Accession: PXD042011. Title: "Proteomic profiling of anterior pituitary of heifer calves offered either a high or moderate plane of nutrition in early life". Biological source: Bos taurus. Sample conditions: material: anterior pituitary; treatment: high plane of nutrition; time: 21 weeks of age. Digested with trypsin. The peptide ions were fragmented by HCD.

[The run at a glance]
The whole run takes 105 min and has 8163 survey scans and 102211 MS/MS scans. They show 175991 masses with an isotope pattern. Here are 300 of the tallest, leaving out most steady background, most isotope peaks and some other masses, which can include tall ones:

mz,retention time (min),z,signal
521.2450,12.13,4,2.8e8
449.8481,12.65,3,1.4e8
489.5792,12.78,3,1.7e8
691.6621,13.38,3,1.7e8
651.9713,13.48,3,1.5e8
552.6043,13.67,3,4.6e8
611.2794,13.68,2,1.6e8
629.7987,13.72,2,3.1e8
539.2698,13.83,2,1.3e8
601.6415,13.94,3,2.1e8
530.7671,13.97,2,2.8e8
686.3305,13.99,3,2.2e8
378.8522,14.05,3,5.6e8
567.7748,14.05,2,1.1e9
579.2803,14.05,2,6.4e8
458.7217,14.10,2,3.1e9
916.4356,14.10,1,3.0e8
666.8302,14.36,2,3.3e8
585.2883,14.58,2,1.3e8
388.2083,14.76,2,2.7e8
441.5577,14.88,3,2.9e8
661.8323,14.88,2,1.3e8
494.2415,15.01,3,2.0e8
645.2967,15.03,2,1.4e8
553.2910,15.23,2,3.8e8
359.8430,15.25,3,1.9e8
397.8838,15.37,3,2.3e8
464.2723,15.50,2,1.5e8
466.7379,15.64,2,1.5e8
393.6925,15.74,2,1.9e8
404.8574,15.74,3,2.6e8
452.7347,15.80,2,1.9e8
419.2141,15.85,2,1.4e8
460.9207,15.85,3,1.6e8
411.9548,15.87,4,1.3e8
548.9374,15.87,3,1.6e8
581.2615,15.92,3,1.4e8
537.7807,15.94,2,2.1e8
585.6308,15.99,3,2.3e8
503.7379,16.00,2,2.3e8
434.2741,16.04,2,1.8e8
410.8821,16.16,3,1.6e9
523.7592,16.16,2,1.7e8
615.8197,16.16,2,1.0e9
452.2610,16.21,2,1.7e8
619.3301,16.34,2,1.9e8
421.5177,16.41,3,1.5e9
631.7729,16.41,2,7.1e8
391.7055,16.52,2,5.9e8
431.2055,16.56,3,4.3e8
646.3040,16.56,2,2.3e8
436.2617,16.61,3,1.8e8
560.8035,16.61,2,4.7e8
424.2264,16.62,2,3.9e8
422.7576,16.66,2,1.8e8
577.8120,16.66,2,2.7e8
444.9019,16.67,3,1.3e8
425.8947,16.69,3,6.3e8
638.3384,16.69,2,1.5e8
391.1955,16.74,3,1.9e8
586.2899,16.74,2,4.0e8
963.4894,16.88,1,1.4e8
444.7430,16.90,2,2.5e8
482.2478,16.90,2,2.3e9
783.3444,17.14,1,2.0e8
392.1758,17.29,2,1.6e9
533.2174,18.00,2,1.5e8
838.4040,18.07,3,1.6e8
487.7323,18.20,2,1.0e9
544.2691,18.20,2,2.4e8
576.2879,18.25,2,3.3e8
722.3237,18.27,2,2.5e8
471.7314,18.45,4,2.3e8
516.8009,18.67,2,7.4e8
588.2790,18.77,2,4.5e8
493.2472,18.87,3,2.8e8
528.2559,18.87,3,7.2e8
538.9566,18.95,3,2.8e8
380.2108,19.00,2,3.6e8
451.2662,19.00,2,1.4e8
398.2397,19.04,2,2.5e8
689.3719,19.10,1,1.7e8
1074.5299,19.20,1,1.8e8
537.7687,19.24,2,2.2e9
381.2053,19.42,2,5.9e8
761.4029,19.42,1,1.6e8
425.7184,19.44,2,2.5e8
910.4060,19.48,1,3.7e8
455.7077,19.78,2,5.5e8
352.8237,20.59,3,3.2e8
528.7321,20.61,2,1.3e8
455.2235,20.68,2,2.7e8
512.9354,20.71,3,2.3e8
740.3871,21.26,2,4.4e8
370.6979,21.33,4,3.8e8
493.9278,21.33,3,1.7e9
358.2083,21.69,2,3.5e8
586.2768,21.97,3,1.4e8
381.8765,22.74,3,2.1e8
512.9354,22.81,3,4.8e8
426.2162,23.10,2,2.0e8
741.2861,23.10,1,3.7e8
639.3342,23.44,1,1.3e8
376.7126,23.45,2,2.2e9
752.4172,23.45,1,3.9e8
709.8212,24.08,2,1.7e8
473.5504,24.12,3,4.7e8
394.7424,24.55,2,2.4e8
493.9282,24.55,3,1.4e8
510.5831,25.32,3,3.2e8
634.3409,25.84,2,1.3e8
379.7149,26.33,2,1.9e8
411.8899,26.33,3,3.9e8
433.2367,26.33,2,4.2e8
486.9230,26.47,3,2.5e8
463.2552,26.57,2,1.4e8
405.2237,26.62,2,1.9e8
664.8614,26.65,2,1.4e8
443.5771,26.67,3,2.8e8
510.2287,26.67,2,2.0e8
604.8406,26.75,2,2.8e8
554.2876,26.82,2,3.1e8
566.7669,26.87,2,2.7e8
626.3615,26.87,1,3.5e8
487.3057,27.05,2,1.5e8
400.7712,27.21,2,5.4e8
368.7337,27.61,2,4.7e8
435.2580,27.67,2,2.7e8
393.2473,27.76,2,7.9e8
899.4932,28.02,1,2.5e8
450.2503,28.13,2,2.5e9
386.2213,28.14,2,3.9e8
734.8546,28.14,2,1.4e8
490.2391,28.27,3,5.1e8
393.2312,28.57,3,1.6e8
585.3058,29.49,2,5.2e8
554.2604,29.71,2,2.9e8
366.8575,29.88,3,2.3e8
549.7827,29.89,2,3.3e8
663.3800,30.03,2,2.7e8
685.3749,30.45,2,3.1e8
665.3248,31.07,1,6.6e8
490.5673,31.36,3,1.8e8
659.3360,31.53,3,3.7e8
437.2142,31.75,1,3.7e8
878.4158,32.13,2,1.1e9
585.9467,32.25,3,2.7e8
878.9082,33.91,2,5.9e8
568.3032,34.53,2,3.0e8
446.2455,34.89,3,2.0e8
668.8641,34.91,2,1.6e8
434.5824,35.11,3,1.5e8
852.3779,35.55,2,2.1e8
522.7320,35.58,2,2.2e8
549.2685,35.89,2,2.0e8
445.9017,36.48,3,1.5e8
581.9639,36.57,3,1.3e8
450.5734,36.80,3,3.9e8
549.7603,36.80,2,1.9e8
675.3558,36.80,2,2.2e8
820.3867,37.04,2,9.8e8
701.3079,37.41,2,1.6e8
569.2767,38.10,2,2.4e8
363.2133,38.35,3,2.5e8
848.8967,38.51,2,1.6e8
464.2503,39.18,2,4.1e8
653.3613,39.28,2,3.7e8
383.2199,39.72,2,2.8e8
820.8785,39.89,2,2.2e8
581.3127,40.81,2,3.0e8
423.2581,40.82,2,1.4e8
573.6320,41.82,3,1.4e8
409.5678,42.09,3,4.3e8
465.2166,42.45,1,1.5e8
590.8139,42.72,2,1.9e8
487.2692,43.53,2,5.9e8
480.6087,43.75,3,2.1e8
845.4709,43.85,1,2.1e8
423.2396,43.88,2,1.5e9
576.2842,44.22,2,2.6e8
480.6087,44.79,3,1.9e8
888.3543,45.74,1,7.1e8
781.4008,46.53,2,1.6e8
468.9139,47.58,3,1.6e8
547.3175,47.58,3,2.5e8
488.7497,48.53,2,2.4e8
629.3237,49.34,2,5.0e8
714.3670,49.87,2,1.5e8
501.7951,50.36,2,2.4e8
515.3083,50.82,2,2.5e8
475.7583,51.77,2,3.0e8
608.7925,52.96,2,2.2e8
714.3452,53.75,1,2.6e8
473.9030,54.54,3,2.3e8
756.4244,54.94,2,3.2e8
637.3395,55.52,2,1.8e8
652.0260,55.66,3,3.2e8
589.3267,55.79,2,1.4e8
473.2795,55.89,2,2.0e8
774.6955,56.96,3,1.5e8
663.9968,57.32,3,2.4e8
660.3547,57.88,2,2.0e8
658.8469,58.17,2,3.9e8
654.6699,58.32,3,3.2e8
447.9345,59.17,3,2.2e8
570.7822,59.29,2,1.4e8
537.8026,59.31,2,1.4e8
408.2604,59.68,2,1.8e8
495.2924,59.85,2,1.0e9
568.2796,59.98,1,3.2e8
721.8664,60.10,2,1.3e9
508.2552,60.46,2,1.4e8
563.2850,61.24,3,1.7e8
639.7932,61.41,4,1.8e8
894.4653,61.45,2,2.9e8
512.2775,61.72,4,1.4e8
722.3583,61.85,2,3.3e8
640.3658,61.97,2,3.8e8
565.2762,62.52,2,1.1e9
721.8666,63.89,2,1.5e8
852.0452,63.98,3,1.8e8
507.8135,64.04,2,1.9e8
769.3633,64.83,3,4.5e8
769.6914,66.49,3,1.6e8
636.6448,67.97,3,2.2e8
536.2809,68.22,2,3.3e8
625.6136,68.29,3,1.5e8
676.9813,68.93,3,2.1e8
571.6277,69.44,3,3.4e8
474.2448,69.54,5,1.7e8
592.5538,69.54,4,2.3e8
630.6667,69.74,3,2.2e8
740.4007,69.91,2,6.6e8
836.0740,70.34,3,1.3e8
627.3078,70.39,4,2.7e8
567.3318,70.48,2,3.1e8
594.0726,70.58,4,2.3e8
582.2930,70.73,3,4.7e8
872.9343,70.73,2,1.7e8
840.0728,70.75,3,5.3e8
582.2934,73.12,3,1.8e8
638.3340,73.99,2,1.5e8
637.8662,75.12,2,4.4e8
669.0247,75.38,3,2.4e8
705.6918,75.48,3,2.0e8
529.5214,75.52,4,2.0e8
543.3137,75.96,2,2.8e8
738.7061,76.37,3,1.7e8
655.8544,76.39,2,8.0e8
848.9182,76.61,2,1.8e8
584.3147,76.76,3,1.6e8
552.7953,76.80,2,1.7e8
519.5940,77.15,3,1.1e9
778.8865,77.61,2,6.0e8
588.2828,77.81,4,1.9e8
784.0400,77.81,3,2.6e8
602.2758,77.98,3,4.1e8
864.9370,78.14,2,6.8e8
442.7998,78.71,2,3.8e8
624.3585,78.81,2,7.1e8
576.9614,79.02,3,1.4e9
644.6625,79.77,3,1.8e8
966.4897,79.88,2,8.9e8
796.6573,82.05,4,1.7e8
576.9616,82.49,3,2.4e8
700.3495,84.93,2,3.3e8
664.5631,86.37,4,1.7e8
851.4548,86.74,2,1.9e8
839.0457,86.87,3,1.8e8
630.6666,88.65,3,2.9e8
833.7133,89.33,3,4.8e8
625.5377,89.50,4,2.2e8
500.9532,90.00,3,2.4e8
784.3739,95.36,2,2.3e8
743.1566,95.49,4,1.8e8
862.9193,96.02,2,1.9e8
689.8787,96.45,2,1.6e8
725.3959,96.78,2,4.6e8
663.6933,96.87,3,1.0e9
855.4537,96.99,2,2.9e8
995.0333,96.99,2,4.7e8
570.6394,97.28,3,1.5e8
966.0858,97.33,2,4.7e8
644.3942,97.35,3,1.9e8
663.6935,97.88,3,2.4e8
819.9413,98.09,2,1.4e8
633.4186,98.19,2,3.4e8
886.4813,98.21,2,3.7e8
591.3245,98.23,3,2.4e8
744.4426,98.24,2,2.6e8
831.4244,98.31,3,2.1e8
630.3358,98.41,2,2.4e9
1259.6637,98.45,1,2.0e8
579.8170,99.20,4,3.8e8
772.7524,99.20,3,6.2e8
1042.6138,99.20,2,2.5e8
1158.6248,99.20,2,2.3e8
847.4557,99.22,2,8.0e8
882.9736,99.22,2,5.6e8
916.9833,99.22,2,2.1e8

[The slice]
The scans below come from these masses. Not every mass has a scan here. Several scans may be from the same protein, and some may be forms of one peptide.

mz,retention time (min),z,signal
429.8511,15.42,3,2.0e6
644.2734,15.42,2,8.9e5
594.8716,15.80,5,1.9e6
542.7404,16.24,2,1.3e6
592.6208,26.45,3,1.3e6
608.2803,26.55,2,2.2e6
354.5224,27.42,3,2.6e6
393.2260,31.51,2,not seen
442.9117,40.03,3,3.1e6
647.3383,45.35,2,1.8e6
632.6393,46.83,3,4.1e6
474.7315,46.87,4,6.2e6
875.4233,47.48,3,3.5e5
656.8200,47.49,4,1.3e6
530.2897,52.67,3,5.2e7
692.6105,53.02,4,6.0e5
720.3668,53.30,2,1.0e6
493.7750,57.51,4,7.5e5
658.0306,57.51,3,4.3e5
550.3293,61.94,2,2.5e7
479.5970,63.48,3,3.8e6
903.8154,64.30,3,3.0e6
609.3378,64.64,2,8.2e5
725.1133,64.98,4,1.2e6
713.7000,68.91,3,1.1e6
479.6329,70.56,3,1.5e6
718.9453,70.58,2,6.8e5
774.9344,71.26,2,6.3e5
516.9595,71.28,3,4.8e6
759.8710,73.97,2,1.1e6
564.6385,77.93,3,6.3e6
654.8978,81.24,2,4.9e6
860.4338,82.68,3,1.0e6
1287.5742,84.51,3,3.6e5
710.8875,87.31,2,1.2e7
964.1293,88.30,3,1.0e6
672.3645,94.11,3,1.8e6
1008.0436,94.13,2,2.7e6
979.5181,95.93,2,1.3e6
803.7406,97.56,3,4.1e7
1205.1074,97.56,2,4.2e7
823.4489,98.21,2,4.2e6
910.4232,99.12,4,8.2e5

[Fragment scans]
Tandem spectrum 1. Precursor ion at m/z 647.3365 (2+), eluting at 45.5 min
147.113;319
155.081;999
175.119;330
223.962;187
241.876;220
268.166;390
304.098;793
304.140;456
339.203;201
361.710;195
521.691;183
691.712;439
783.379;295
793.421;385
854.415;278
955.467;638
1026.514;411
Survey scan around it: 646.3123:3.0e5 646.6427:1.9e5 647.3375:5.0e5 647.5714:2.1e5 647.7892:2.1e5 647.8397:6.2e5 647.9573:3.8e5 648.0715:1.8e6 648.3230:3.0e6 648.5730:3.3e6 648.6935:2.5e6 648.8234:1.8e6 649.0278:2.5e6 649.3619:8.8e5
Suggested sequence: GPLATAFSSSEVK, confident
Annotated peaks: 147.113 y1, 155.081 b2, 268.166 b3, 339.203 b4, 783.379 y7, 854.415 y8, 955.467 y9, 1026.514 y10

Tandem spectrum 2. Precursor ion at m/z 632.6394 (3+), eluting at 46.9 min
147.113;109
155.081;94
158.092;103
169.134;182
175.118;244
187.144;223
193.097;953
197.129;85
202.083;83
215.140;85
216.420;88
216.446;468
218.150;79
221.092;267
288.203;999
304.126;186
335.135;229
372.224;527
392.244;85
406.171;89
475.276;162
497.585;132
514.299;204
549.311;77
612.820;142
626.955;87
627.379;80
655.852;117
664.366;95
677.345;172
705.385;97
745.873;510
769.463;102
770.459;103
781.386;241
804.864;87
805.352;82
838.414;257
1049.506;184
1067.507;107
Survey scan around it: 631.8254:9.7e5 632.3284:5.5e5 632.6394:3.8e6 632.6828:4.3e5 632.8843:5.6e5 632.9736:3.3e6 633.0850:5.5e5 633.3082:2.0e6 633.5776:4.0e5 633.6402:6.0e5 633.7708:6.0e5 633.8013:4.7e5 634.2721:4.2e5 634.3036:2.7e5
Suggested sequence: GYNAHEYYDRLPELR, confident
Annotated peaks: 158.092 y1-NH3, 175.118 y1, 193.097 a2, 221.092 b2, 288.203 y2, 335.135 b3, 392.244 y6^2, 406.171 b4, 514.299 y4, 612.820 y9^2, 626.955 parent-NH3^3, 627.379 y5, 677.345 y10^2, 745.873 y11^2, 781.386 y12^2, 804.864 b13^2, 838.414 y13^2

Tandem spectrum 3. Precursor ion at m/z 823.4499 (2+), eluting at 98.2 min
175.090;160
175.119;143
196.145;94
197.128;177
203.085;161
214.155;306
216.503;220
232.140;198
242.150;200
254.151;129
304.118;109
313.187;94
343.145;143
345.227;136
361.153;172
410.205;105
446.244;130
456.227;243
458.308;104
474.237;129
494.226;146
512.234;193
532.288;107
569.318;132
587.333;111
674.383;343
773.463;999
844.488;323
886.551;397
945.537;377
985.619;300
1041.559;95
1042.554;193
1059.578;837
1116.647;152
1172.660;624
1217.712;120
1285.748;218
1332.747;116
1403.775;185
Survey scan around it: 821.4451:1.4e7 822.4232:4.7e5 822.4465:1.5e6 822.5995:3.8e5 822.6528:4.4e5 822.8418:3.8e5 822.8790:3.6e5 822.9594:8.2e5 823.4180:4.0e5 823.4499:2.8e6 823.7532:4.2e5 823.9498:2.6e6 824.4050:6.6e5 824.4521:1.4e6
Suggested sequence: AMGTLLNTAVSEIIGR, confident
Annotated peaks: 175.090 a2, 175.119 y1, 203.085 b2, 232.140 y2, 343.145 b4-H2O, 345.227 y3, 361.153 b4, 446.244 a5, 456.227 b5-H2O, 458.308 y4, 474.237 b5, 674.383 y6, 844.488 y8, 945.537 y9, 1042.554 y10-NH3, 1059.578 y10, 1172.660 y11, 1285.748 y12

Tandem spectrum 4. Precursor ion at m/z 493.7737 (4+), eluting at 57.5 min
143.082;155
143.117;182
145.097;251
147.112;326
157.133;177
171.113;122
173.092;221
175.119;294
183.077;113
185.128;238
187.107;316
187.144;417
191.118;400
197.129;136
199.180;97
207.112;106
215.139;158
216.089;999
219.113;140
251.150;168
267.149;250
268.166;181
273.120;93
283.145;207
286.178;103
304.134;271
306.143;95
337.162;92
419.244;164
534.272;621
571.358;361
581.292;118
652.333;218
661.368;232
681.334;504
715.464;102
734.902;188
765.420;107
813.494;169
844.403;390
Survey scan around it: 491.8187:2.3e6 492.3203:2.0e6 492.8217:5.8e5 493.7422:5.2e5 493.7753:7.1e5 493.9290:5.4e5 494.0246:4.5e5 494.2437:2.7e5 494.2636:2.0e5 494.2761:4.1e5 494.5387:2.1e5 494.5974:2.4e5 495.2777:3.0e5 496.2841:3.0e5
Suggested sequence: ATLAFFNSAVHNKPSLVR, fairly confident
Annotated peaks: 145.097 a2, 173.092 b2, 175.119 y1, 268.166 b3-H2O, 273.120 internal NSA, 286.178 b3, 571.358 y5, 661.368 y12^2, 734.902 y13^2, 813.494 y7

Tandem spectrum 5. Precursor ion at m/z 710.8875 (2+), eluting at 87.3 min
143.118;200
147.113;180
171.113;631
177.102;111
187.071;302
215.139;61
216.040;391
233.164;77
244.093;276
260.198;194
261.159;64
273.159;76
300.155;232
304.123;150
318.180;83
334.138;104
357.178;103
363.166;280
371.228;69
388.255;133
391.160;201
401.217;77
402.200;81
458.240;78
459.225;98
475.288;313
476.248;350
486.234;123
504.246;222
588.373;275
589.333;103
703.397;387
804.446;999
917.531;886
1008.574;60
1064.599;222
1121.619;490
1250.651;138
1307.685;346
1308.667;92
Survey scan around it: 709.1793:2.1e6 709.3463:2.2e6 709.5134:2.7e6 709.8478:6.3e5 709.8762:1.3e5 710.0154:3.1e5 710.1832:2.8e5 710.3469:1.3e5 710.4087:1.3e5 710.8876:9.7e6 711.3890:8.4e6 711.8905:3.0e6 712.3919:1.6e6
Suggested sequence: IGEGFLTDLSQLK, confident
Annotated peaks: 143.118 a2, 147.113 y1, 171.113 b2, 187.071 internal GE, 215.139 internal LT, 233.164 internal FL-CO, 244.093 internal GEG, 260.198 y2, 261.159 internal FL, 300.155 b3, 318.180 internal GFL, 334.138 internal EGF, 357.178 b4, 371.228 y3-NH3, 388.255 y3, 391.160 internal GEGF, 475.288 y4, 476.248 a5, 486.234 b5-H2O, 504.246 b5, 588.373 y5, 703.397 y6, 804.446 y7, 917.531 y8, 1064.599 y9, 1121.619 y10, 1307.685 y12

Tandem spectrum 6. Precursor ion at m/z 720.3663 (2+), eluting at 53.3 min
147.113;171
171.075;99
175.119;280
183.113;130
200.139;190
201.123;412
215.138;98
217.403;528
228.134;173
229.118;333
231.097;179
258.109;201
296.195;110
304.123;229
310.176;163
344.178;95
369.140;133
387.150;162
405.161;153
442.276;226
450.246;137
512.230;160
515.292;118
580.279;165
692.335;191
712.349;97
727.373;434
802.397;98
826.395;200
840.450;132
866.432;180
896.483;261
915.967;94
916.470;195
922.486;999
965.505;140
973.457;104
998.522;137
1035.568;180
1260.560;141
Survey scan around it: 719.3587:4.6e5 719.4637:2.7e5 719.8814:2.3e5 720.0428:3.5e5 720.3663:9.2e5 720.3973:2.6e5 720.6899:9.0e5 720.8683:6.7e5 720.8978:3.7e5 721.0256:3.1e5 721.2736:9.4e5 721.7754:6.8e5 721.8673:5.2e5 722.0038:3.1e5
Suggested sequence: SSTELPLTVSYDK, fairly confident
Annotated peaks: 147.113 y1, 258.109 b3-H2O, 344.178 internal TEL, 387.150 b4-H2O, 405.161 b4, 512.230 y4, 712.349 y6, 922.486 y8, 1035.568 y9

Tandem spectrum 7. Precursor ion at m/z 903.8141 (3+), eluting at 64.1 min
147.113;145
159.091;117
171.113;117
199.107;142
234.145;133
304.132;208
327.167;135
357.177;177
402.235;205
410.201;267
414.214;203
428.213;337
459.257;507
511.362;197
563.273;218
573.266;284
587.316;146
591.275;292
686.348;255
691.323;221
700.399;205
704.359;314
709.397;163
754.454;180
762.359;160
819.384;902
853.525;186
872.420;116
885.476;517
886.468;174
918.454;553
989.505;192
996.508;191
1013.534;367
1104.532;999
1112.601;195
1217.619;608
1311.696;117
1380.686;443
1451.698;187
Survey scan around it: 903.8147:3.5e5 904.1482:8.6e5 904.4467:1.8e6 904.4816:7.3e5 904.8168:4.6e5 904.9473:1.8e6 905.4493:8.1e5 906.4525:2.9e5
Suggested sequence: KLGLVGWVQNTDQGTVQGQLQGPASK, confident
Annotated peaks: 147.113 y1, 159.091 W immonium, 234.145 y2, 402.235 y4, 414.214 internal WVQ, 459.257 y5, 511.362 b5, 587.316 y6, 700.399 y7, 754.454 b7, 853.525 b8, 885.476 y9, 996.508 y10-NH3, 1013.534 y10, 1112.601 y11, 1311.696 b12

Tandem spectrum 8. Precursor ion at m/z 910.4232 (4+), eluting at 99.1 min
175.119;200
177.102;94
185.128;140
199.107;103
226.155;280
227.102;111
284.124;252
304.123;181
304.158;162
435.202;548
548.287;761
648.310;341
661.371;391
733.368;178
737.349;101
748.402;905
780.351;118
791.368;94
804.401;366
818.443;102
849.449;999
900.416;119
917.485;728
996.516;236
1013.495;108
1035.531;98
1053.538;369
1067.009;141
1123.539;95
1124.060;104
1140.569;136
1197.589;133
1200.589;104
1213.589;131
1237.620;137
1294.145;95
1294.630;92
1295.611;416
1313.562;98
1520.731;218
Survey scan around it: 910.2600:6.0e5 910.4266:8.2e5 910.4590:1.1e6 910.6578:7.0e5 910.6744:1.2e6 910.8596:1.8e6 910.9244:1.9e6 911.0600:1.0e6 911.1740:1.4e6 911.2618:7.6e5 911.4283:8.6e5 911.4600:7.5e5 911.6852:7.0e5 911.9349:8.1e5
Suggested sequence: LADQC(gsh)TGLQGFLVFHSFGGGTGSGFTSLLMER, doubtful
Annotated peaks: 175.119 y1, 185.128 b2, 304.158 y2, 435.202 y3, 548.287 y4, 661.371 y5, 748.402 y6, 849.449 y7, 996.516 y8, 1035.531 y9-H2O, 1053.538 y9, 1123.539 y10-NH3, 1140.569 y10, 1197.589 y11, 1313.562 b24-NH3^2

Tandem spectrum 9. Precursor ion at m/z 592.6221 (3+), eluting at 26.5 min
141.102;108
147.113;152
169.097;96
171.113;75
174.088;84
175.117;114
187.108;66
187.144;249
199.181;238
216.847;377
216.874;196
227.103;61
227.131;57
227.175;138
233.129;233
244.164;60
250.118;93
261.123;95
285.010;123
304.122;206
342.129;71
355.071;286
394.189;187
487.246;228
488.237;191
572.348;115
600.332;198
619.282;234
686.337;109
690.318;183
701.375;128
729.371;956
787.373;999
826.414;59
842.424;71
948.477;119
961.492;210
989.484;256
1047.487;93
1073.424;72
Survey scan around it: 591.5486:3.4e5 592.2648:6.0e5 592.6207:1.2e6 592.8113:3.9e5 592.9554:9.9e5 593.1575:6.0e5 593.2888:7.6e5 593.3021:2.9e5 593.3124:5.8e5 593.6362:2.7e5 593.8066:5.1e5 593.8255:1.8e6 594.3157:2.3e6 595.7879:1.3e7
Suggested sequence: RMQALEPYPANENSR, confident
Annotated peaks: 141.102 internal PA-CO, 169.097 internal PA, 175.117 y1, 227.103 internal EP, 233.129 internal PY-CO, 261.123 internal PY, 394.189 y7^2, 487.246 b4, 600.332 b5, 619.282 y5, 690.318 y6, 701.375 a6, 729.371 b6, 787.373 y7, 826.414 b7, 961.492 a8, 989.484 b8, 1047.487 y9

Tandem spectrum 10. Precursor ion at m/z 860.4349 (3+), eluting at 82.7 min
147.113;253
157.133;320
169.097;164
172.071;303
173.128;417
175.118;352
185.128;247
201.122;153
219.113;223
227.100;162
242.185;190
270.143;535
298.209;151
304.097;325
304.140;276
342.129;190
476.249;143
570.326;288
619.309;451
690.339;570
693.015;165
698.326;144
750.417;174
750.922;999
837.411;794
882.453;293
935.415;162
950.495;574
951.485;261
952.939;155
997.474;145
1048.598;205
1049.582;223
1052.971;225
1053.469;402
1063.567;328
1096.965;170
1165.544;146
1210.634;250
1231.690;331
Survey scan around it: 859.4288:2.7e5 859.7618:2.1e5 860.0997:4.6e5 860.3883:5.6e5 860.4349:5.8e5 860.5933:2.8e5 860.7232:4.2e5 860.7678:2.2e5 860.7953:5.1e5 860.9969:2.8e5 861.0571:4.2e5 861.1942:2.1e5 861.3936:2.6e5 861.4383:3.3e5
Suggested sequence: AILKDPEDPTQC(cam)FLLFANQTEK via the M+1 peak, fairly confident
Annotated peaks: 147.113 y1, 157.133 a2, 185.128 b2, 298.209 b3, 342.129 internal DPE, 619.309 y5, 690.339 y6, 750.417 b7-NH3, 837.411 y7, 882.453 b8, 950.495 y8, 1063.567 y9, 1210.634 y10

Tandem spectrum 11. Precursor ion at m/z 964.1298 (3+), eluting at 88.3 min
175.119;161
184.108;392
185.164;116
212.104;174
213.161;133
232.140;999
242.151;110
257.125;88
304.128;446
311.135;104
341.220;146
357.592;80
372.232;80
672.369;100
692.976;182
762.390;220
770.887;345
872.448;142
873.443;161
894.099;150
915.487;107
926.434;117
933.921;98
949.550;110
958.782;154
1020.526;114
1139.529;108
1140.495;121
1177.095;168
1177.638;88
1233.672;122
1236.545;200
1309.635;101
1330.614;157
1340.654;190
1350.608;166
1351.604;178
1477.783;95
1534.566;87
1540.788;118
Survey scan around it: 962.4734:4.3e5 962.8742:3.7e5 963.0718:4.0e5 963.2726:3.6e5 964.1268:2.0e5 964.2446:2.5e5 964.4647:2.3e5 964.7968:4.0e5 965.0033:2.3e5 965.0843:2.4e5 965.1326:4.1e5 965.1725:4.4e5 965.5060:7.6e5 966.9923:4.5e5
Suggested sequence: NPPGFAFVEFEDPRDAADAVRELDGR, tentative
Annotated peaks: 175.119 y1, 184.108 a2, 212.104 b2, 232.140 y2, 762.390 y14-NH3^2, 770.887 y14^2, 915.487 y8, 1350.608 b12, 1351.604 b12 iso1, 1540.788 y14

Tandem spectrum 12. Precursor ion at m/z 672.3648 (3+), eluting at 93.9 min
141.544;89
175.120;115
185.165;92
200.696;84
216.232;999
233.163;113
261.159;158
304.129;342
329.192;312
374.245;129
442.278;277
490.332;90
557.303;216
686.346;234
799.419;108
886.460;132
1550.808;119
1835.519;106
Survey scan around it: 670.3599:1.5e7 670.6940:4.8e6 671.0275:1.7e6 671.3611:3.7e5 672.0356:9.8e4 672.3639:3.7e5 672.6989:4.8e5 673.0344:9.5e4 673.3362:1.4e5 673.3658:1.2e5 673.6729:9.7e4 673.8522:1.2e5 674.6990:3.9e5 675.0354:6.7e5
Suggested sequence: LFLVQTVEQASLEDIPGR, confident
Annotated peaks: 175.120 y1, 233.163 a2, 261.159 b2, 329.192 y3, 374.245 b3, 442.278 y4, 557.303 y5, 686.346 y6, 886.460 y8

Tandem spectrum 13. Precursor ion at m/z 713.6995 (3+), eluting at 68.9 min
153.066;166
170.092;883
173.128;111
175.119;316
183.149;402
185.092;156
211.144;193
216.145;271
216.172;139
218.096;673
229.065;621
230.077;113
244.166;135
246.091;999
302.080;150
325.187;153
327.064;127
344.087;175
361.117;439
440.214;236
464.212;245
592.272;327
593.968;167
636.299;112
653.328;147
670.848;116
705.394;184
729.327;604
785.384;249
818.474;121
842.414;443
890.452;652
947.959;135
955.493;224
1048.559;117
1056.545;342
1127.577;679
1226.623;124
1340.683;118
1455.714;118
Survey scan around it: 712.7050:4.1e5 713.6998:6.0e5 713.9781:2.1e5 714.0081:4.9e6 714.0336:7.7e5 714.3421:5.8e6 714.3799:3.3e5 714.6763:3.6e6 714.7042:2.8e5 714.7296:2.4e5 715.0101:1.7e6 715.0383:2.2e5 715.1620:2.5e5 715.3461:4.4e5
Suggested sequence: IPEEATTSVYTELFEGKPK, fairly confident
Annotated peaks: 183.149 a2, 211.144 b2, 244.166 y2, 705.394 y6, 818.474 y7, 1048.559 y9

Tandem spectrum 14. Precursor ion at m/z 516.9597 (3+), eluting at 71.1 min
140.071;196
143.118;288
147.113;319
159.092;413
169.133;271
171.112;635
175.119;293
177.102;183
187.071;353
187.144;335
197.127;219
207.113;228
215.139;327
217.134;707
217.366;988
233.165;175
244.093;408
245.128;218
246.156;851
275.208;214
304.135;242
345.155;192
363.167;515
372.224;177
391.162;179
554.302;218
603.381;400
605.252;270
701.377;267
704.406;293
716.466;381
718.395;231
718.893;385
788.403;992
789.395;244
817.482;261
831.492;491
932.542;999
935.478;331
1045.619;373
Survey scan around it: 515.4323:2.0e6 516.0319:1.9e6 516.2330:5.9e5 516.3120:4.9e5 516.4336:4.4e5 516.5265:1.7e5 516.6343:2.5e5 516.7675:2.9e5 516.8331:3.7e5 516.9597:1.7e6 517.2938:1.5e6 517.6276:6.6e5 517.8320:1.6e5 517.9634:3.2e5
Compared with scan 5, the neutral mass is about 128.10 Da heavier. The peaks in common include scan 5's b2 and y1. Shifted by that mass: scan 5's y4 to 603.381 (y5 here), y5 to 716.466 (y6 here), y6 to 831.492 (y7 here), y7 to 932.542 (y8 here), y8 to 1045.619 (y9 here).
Suggested sequence: IGEGFLTDLSQLKK, confident
Annotated peaks: 143.118 a2, 147.113 y1, 171.112 b2, 244.093 internal GEG, 275.208 y2, 391.162 internal GEGF, 603.381 y5, 716.466 y6, 718.395 y13^2, 718.893 y13^2 iso1, 831.492 y7, 932.542 y8, 1045.619 y9

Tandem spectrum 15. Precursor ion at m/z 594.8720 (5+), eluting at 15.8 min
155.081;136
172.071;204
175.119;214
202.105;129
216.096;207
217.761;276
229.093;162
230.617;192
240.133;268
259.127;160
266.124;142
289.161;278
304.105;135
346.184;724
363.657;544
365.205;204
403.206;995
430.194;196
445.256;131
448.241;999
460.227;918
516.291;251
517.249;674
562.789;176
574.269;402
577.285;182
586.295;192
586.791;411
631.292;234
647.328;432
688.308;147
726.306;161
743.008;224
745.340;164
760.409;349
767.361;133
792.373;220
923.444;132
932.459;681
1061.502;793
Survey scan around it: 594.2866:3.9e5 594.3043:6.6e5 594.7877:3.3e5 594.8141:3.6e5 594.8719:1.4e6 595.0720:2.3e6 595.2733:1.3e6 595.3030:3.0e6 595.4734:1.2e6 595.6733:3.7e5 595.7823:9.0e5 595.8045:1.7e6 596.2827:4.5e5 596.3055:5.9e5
Suggested sequence: RAHT(ph)PTPGIYMGRPTHSGGGGGGGGGGGGGGGR, fairly confident
Annotated peaks: 155.081 internal PG, 172.071 internal GGG, 175.119 y1, 202.105 y5^2, 229.093 internal GGGG, 230.617 y6^2, 259.127 y7^2, 289.161 y3, 346.184 y4, 363.657 b6-H2O^2, 365.205 b3, 403.206 y5, 430.194 y13^2, 448.241 b4-H3PO4, 460.227 y6, 517.249 y7, 574.269 y8, 631.292 y9, 688.308 y10, 726.306 b6-H2O, 743.008 y27^3, 745.340 y11

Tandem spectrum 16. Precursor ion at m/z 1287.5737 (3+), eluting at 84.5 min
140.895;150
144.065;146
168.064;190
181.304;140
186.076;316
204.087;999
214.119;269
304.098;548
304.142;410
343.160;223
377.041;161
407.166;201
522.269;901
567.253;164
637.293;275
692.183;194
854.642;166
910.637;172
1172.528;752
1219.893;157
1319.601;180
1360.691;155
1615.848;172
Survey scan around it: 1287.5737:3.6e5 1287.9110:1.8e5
Suggested sequence: NVEVTPEGEEQESLLQSDQPDSEFPFQYDPSYR via the M+1 peak, tentative
Annotated peaks: 214.119 b2, 343.160 b3, 522.269 y4, 637.293 y5, 1172.528 y9, 1319.601 y10

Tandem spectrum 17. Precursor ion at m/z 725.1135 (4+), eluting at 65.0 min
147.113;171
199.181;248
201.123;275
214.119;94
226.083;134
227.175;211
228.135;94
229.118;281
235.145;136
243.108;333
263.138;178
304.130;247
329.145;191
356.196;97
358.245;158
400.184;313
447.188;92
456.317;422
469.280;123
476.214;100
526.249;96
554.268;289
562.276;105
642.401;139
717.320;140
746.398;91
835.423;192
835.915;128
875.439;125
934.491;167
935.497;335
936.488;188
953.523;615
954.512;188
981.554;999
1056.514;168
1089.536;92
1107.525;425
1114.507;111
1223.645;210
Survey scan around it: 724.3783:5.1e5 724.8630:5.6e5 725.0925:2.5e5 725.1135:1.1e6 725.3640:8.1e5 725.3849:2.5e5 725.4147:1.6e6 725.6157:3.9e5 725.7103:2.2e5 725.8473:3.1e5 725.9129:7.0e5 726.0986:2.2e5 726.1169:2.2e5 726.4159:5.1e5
Suggested sequence: SMKEPLDAQNIPDSFGNVPPEMKPVR via the M+1 peak, tentative
Annotated peaks: 476.214 b4, 835.423 y15^2, 935.497 y8-H2O, 936.488 y8-NH3, 953.523 y8, 1114.507 b10, 1223.645 y11

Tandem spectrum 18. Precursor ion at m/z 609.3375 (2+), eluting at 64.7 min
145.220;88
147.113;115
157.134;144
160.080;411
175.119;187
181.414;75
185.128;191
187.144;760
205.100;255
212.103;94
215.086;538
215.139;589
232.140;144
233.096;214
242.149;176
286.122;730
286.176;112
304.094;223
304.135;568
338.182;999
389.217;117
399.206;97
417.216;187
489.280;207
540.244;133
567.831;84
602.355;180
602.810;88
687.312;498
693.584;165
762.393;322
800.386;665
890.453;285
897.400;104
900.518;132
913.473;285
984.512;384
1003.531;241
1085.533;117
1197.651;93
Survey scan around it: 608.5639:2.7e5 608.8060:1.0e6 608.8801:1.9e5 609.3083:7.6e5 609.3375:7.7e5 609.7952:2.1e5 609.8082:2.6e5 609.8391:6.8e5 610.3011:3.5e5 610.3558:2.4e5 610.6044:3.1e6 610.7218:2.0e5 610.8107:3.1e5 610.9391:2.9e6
Suggested sequence: TLIQC(cam)LGSIGR, confident
Annotated peaks: 175.119 y1, 187.144 a2, 215.139 b2, 232.140 y2, 489.280 y5, 602.355 y6, 762.393 y7, 890.453 y8, 1003.531 y9
Probably mixed in: MTAIIFSDYR (2+, m/z 608.81): 233.096 b2, 304.135 b3, 338.182 y2, 417.216 b4, 540.244 y4, 687.312 y5, 913.473 y7, 984.512 y8

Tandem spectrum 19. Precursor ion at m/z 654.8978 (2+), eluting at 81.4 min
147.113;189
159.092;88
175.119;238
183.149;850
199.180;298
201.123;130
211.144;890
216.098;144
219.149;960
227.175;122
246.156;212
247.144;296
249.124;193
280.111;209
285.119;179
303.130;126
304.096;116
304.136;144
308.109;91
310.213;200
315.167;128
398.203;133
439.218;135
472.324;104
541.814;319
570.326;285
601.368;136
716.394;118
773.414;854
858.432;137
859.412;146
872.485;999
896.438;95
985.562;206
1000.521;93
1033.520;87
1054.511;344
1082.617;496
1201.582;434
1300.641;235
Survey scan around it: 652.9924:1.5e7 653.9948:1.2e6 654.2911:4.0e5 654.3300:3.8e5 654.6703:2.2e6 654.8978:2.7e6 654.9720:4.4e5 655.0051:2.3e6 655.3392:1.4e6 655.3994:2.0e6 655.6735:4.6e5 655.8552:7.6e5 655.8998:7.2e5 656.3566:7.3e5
Suggested sequence: LLPLVGDEALIR, confident
Annotated peaks: 175.119 y1, 199.180 a2, 227.175 b2, 310.213 internal PLV, 472.324 y4, 541.814 y10^2, 601.368 y5, 716.394 y6, 773.414 y7, 872.485 y8, 985.562 y9, 1082.617 y10

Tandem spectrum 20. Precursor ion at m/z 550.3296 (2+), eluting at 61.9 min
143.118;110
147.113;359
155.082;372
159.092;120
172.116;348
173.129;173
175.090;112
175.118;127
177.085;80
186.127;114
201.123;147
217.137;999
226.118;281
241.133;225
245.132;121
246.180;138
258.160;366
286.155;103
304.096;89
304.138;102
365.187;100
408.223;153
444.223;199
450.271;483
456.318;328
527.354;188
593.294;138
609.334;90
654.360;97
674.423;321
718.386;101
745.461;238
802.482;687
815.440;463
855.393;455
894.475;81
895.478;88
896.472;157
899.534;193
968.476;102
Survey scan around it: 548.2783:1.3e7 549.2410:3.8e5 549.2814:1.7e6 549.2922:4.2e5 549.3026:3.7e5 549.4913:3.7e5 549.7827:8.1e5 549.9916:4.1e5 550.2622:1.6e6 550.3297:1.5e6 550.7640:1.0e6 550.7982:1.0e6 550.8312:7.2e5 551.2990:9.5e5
Suggested sequence: ISPGAFAPLVK, confident
Annotated peaks: 147.113 y1, 173.129 a2, 201.123 b2, 226.118 internal PGA, 246.180 y2, 408.223 b5-H2O, 444.223 internal PGAFA, 450.271 y9^2, 456.318 y4, 527.354 y5, 674.423 y6, 745.461 y7, 802.482 y8, 899.534 y9
Probably mixed in: MIFDVESMK (2+, m/z 550.26): 245.132 b2, 365.187 y3, 593.294 y5, 855.393 y7, 968.476 y8

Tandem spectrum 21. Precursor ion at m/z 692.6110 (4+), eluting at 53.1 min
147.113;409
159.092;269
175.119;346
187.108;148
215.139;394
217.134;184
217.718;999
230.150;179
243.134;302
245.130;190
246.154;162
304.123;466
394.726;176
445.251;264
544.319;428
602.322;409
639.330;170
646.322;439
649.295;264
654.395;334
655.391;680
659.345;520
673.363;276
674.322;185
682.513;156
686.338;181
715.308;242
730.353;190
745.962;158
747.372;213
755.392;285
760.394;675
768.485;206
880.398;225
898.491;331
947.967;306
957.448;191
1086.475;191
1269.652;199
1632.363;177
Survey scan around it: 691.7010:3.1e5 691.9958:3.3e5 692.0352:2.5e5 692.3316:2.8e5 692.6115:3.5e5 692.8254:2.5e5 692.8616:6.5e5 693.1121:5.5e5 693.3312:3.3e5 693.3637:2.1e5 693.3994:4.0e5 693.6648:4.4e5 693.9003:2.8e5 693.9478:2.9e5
Suggested sequence: LETGREIVIEERPDQELTDVNGVR, fairly confident
Annotated peaks: 175.119 y1, 215.139 a2, 243.134 b2, 445.251 y4, 544.319 y5, 659.345 y6, 686.338 b6, 760.394 y7, 898.491 b8, 947.967 b16^2, 1269.652 b11

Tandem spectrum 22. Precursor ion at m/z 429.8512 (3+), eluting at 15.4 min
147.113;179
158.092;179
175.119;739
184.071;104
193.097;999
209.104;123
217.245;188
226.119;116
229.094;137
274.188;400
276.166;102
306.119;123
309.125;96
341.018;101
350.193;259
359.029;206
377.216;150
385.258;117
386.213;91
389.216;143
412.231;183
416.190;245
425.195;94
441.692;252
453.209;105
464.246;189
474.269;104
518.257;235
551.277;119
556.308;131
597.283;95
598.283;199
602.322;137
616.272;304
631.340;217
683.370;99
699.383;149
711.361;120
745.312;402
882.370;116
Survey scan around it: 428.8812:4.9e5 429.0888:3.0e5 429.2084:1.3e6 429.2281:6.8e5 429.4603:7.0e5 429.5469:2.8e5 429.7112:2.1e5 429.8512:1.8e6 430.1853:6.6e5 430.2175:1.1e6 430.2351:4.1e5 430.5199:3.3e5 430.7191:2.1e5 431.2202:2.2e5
Suggested sequence: GYNAHEYYDR, confident
Annotated peaks: 158.092 y1-NH3, 175.119 y1, 193.097 a2, 441.692 y6^2, 453.209 y3, 616.272 y4, 745.312 y5, 882.370 y6

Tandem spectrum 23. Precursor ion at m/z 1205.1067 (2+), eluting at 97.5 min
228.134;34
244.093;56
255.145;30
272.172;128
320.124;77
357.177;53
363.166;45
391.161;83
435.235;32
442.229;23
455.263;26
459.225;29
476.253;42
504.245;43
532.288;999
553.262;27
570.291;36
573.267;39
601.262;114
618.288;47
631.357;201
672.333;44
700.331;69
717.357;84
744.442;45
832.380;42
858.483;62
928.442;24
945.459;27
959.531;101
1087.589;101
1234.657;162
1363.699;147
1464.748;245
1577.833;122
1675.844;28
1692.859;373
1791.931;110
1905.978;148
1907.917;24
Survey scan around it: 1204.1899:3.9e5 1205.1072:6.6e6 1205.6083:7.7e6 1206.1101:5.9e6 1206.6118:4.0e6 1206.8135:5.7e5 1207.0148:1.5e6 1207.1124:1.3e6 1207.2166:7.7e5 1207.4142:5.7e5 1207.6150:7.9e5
Suggested sequence: FDGALNVDLTEFQTNLVPYPR, confident
Annotated peaks: 228.134 internal LN, 244.093 internal DGA, 255.145 y2-NH3, 272.172 y2, 320.124 b3, 357.177 internal DGAL, 363.166 a4, 391.161 b4, 435.235 y3, 442.229 internal LNVD, 476.253 a5, 504.245 b5, 532.288 y4, 601.262 b6-NH3, 618.288 b6, 631.357 y5, 700.331 b7-NH3, 717.357 b7, 744.442 y6, 832.380 b8, 858.483 y7, 928.442 b9-NH3, 959.531 y8, 1087.589 y9, 1234.657 y10, 1363.699 y11, 1464.748 y12, 1577.833 y13, 1675.844 y14-NH3, 1692.859 y14, 1791.931 y15, 1905.978 y16

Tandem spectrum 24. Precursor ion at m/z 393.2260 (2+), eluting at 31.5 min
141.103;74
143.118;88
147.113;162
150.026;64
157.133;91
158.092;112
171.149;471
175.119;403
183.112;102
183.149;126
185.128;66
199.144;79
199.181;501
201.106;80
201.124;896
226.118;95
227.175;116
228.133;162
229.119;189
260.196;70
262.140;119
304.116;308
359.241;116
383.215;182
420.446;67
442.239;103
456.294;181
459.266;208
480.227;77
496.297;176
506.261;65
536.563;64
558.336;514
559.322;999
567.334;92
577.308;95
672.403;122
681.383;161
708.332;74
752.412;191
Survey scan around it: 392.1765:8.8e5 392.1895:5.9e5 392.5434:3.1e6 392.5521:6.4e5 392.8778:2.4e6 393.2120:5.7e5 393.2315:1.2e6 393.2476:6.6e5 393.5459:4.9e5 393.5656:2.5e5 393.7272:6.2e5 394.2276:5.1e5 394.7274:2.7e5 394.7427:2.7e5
Suggested sequence: unknown
Some peaks fit a peptide that may have been co-isolated: VVAGVANALAHR (3+, m/z 393.23): 175.119 y1, 199.144 b2, 383.215 y3, 496.297 y4, 567.334 y5, 681.383 y6, 752.412 y7

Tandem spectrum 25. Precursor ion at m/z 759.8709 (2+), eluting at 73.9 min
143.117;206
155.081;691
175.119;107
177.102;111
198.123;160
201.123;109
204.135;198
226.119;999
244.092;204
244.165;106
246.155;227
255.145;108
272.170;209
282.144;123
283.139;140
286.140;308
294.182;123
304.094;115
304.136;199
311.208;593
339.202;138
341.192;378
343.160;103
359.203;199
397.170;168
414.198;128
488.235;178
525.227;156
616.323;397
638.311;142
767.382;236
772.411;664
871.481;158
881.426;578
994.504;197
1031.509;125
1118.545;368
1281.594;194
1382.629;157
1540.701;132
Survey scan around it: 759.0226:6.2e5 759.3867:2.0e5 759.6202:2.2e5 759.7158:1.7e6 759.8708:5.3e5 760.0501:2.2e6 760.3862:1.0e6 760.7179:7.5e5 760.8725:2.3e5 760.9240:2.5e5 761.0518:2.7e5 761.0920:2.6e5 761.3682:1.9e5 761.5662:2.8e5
Suggested sequence: (pyro)-QAVDQINGGFFSPR, confident
Annotated peaks: 155.081 a2, 175.119 y1, 255.145 y2-NH3, 272.170 y2, 282.144 b3, 286.140 internal AVD, 341.192 y3-H2O, 343.160 internal VDQ, 359.203 y3, 397.170 b4, 414.198 internal AVDQ, 525.227 b5, 638.311 b6, 767.382 y7, 881.426 y8, 994.504 y9
Probably mixed in: GPAIGIDLGTTYSC(cam)VGVFQHGK (3+, m/z 759.72): 204.135 y2, 226.119 b3, 339.202 b4, 772.411 y7, 1031.509 y9, 1281.594 y11

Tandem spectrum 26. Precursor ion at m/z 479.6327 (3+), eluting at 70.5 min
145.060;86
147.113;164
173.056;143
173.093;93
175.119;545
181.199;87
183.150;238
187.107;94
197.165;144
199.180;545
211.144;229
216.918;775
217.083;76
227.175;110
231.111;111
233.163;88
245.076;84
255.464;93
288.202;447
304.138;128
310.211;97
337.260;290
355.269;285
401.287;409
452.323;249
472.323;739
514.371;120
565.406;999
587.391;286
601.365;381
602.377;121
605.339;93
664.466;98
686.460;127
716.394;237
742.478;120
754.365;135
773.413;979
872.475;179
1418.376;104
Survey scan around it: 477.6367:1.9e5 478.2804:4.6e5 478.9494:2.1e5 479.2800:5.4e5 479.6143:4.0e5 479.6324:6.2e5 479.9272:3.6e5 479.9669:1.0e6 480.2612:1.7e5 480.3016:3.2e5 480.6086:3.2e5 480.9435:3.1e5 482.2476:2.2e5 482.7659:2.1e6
Relative to scan 19, this peptide measures about 128.10 Da heavier. The peaks in common include that scan's y1, y4, y5, y6, y7 and y8. Shifted by that mass: that scan's b2 to 355.269 (b3 here).
Suggested sequence: KLLPLVGDEALIR, confident
Annotated peaks: 145.060 internal GD-CO, 173.056 internal GD, 175.119 y1, 183.150 internal LP-CO, 199.180 internal LL-CO, 211.144 internal LP, 217.083 internal DE-CO, 227.175 internal LL, 245.076 internal DE, 288.202 y2, 310.211 internal PLV, 337.260 b3-H2O, 355.269 b3, 401.287 y3, 452.323 b4, 472.323 y4, 565.406 b5, 601.365 y5, 716.394 y6, 773.413 y7, 872.475 y8

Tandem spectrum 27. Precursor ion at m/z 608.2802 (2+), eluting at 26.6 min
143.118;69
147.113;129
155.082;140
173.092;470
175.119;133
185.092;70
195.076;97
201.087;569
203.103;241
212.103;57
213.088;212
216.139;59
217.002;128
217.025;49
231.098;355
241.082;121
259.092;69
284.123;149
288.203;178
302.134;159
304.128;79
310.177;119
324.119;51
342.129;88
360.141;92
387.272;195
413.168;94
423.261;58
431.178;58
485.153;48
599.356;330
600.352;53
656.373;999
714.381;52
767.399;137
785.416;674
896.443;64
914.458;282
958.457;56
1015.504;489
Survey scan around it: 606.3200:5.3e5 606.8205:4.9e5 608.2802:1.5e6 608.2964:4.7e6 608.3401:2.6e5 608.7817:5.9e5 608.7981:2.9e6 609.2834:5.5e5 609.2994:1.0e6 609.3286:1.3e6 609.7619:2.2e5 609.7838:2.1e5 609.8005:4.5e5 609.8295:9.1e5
Suggested sequence: QEEDYQLYK, fairly confident
Annotated peaks: 147.113 y1, 241.082 b2-NH3, 310.177 y2, 423.261 y3, 485.153 b4-NH3, 714.381 y5, 958.457 y7
Probably mixed in: AETEEGPDVLR (2+, m/z 608.30): 175.119 y1, 201.087 b2, 288.203 y2, 302.134 b3, 387.272 y3, 431.178 b4, 599.356 y5, 656.373 y6, 785.416 y7, 914.458 y8, 1015.504 y9

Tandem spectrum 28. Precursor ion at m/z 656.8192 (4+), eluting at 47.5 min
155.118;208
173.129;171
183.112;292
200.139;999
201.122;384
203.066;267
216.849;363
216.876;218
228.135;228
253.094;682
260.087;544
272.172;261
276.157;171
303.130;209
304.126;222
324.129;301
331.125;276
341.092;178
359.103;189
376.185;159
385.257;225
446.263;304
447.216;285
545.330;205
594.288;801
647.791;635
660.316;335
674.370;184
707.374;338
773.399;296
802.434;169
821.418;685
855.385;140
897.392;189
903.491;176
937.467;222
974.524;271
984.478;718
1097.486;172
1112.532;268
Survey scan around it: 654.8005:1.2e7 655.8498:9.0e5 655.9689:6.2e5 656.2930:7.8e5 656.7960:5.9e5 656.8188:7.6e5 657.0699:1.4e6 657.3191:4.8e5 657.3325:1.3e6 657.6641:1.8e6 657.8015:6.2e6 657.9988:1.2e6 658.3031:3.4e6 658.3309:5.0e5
Suggested sequence: NLEEGHSSAVAAHYNELQEVGLEK, fairly confident
Annotated peaks: 200.139 a2, 228.135 b2, 276.157 y2, 446.263 y4, 545.330 y5, 674.370 y6, 802.434 y7, 855.385 b16^2

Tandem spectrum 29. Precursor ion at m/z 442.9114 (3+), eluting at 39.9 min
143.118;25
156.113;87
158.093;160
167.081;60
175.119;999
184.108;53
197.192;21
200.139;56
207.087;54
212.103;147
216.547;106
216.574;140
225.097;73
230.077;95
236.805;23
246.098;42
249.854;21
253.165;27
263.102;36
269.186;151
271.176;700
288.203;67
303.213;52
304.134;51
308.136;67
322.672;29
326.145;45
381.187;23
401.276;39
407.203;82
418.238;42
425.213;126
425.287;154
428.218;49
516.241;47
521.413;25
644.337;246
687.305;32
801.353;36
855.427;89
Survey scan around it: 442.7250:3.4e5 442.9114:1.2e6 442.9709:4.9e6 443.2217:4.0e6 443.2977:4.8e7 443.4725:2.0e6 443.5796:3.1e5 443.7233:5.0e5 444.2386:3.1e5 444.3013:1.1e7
Suggested sequence: no reliable match

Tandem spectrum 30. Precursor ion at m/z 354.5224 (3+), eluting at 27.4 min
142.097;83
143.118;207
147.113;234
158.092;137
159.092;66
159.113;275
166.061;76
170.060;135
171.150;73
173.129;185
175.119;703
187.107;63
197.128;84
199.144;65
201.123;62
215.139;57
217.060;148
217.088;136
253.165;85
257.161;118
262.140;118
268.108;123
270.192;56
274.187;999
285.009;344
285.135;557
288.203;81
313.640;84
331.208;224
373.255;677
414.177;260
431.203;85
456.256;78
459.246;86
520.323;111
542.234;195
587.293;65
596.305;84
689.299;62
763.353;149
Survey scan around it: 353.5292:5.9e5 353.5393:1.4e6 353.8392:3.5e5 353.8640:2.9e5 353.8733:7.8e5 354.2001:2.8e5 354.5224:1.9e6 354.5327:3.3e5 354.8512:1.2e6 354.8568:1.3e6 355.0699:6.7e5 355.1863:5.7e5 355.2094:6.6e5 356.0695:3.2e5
Suggested sequence: FHEQFVVR, confident
Annotated peaks: 158.092 y1-NH3, 171.150 internal VV-CO, 175.119 y1, 199.144 internal VV, 257.161 y2-NH3, 274.187 y2, 285.135 b2, 373.255 y3, 414.177 b3, 520.323 y4, 542.234 b4, 689.299 b5

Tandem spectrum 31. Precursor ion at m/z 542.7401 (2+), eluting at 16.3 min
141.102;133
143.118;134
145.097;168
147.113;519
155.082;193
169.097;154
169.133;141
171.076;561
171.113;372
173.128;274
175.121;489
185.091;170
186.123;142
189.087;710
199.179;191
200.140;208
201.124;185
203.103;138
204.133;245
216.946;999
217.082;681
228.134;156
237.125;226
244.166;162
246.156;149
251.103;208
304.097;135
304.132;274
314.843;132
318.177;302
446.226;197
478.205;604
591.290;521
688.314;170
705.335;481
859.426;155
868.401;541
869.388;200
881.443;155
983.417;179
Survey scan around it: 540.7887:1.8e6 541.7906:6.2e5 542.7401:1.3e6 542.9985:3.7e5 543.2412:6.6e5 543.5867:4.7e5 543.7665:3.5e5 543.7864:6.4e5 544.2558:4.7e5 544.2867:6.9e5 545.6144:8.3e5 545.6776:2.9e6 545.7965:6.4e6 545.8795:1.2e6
Suggested sequence: TDYNLC(cam)NGK, confident
Annotated peaks: 147.113 y1, 186.123 y2-H2O, 189.087 a2, 200.140 internal NL-CO, 204.133 y2, 217.082 b2, 228.134 internal NL, 318.177 y3, 478.205 y4, 591.290 y5, 688.314 y6-NH3, 705.335 y6, 868.401 y7, 983.417 y8

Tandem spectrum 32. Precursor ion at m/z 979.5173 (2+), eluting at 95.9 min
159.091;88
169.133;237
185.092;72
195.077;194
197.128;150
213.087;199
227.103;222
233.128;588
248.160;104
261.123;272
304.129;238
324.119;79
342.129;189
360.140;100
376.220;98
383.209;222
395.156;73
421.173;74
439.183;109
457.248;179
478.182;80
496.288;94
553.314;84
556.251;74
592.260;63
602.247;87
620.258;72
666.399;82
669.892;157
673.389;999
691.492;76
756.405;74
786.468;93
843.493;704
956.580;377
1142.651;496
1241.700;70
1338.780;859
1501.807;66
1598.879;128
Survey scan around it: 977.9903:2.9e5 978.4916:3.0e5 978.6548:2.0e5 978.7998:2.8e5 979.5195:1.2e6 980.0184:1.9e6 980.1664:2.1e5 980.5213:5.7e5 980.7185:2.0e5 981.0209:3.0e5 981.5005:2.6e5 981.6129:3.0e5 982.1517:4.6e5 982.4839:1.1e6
Suggested sequence: ETEPYPVWLGLPSLQTK, leaning
Annotated peaks: 159.091 W immonium, 169.133 internal PV-CO, 185.092 internal PS, 197.128 internal PV, 213.087 b2-H2O, 227.103 internal EP, 233.128 internal PY-CO, 248.160 y2, 261.123 internal PY, 342.129 b3-H2O, 360.140 b3, 376.220 y3, 383.209 internal PVW, 439.183 b4-H2O, 457.248 internal PYPV, 496.288 internal PVWL, 553.314 internal PVWLG, 592.260 a5, 602.247 b5-H2O, 620.258 b5, 666.399 internal PVWLGL, 669.892 y12^2, 673.389 y6, 756.405 internal PYPVWL, 786.468 y7, 843.493 y8, 956.580 y9, 1142.651 y10, 1338.780 y12, 1598.879 y14

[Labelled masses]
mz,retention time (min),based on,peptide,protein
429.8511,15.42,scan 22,GYNAHEYYDR,PYGB
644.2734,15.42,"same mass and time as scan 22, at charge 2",GYNAHEYYDR,PYGB
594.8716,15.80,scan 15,RAHT(ph)PTPGIYMGRPTHSGGGGGGGGGGGGGGGR,TRA2A
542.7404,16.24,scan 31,TDYNLC(cam)NGK,CADPS
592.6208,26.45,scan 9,RMQALEPYPANENSR,RNMT
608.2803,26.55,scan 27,QEEDYQLYK,RARRES1
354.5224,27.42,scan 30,FHEQFVVR,FMR1
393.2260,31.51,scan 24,unknown,-
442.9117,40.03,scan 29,unknown,-
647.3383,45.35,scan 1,GPLATAFSSSEVK,ZW10
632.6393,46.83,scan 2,GYNAHEYYDRLPELR,PYGB
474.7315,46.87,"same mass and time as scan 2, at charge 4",GYNAHEYYDRLPELR,PYGB
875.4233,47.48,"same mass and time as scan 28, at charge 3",NLEEGHSSAVAAHYNELQEVGLEK,RNMT
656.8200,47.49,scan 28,NLEEGHSSAVAAHYNELQEVGLEK,RNMT
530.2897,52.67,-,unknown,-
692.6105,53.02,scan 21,LETGREIVIEERPDQELTDVNGVR,MRI1
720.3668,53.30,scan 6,SSTELPLTVSYDK,CLPTM1L
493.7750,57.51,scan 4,ATLAFFNSAVHNKPSLVR,CAND2
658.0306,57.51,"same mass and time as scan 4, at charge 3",ATLAFFNSAVHNKPSLVR,CAND2
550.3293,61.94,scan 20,ISPGAFAPLVK,DCN
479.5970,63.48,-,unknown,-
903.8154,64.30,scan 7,KLGLVGWVQNTDQGTVQGQLQGPASK,ACYP1
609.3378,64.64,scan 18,TLIQC(cam)LGSIGR,CAND2
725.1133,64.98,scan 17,SMKEPLDAQNIPDSFGNVPPEMKPVR via the M+1 peak (uncertain),"LXN, if the peptide is right"
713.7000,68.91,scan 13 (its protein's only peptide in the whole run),IPEEATTSVYTELFEGKPK,GPRASP2 (rests on one peptide)
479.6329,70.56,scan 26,KLLPLVGDEALIR,PYGB
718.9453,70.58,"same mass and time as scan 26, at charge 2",KLLPLVGDEALIR,PYGB
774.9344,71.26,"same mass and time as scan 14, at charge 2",IGEGFLTDLSQLKK,PYGB
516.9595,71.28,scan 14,IGEGFLTDLSQLKK,PYGB
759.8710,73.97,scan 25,(pyro)-QAVDQINGGFFSPR,PYGB
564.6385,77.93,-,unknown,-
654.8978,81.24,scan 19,LLPLVGDEALIR,PYGB
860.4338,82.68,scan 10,AILKDPEDPTQC(cam)FLLFANQTEK via the M+1 peak,CYB5R1
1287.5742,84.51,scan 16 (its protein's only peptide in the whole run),NVEVTPEGEEQESLLQSDQPDSEFPFQYDPSYR via the M+1 peak (uncertain),"GPRASP2, if the peptide is right (rests on one peptide)"
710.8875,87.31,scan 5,IGEGFLTDLSQLK,PYGB
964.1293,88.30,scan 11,NPPGFAFVEFEDPRDAADAVRELDGR (uncertain),"SRSF3, if the peptide is right"
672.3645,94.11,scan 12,LFLVQTVEQASLEDIPGR,LXN
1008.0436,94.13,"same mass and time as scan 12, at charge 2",LFLVQTVEQASLEDIPGR,LXN
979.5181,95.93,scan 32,ETEPYPVWLGLPSLQTK (uncertain),-
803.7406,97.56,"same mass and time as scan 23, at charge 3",FDGALNVDLTEFQTNLVPYPR,Tubulin alpha-1B chain (P81947) (or a close relative)
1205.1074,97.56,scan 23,FDGALNVDLTEFQTNLVPYPR,Tubulin alpha-1B chain (P81947) (or a close relative)
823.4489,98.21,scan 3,AMGTLLNTAVSEIIGR,ZW10
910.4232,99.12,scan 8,LADQC(gsh)TGLQGFLVFHSFGGGTGSGFTSLLMER (only a guess),"Tubulin alpha-1B chain (P81947) (or a close relative), if the peptide is right"

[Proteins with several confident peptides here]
- Scans 1 and 3: 2 peptides of Centromere/kinetochore protein zw10 homolog (ZW10, A0AAF6DLP6). These scans cover residues 658-673 and 752-764 of its 785 residues.
- Scans 2, 5, 14, 19, 22, 25 and 26: 7 peptides of Glycogen phosphorylase, brain form (PYGB, Q3B7M9). These scans cover residues 508-533 and 726-754 of its 843 residues.
- Scans 4 and 18: 2 peptides of Cullin associated and neddylation dissociated 2 (putative) (CAND2, E1BNE2). These scans cover residues 236-246 and 1030-1047 of its 1236 residues.
- Scans 9 and 28: 2 peptides of mRNA cap guanine-N(7) methyltransferase (RNMT, F1MHQ5). These scans cover residues 140-163 and 415-429 of its 477 residues.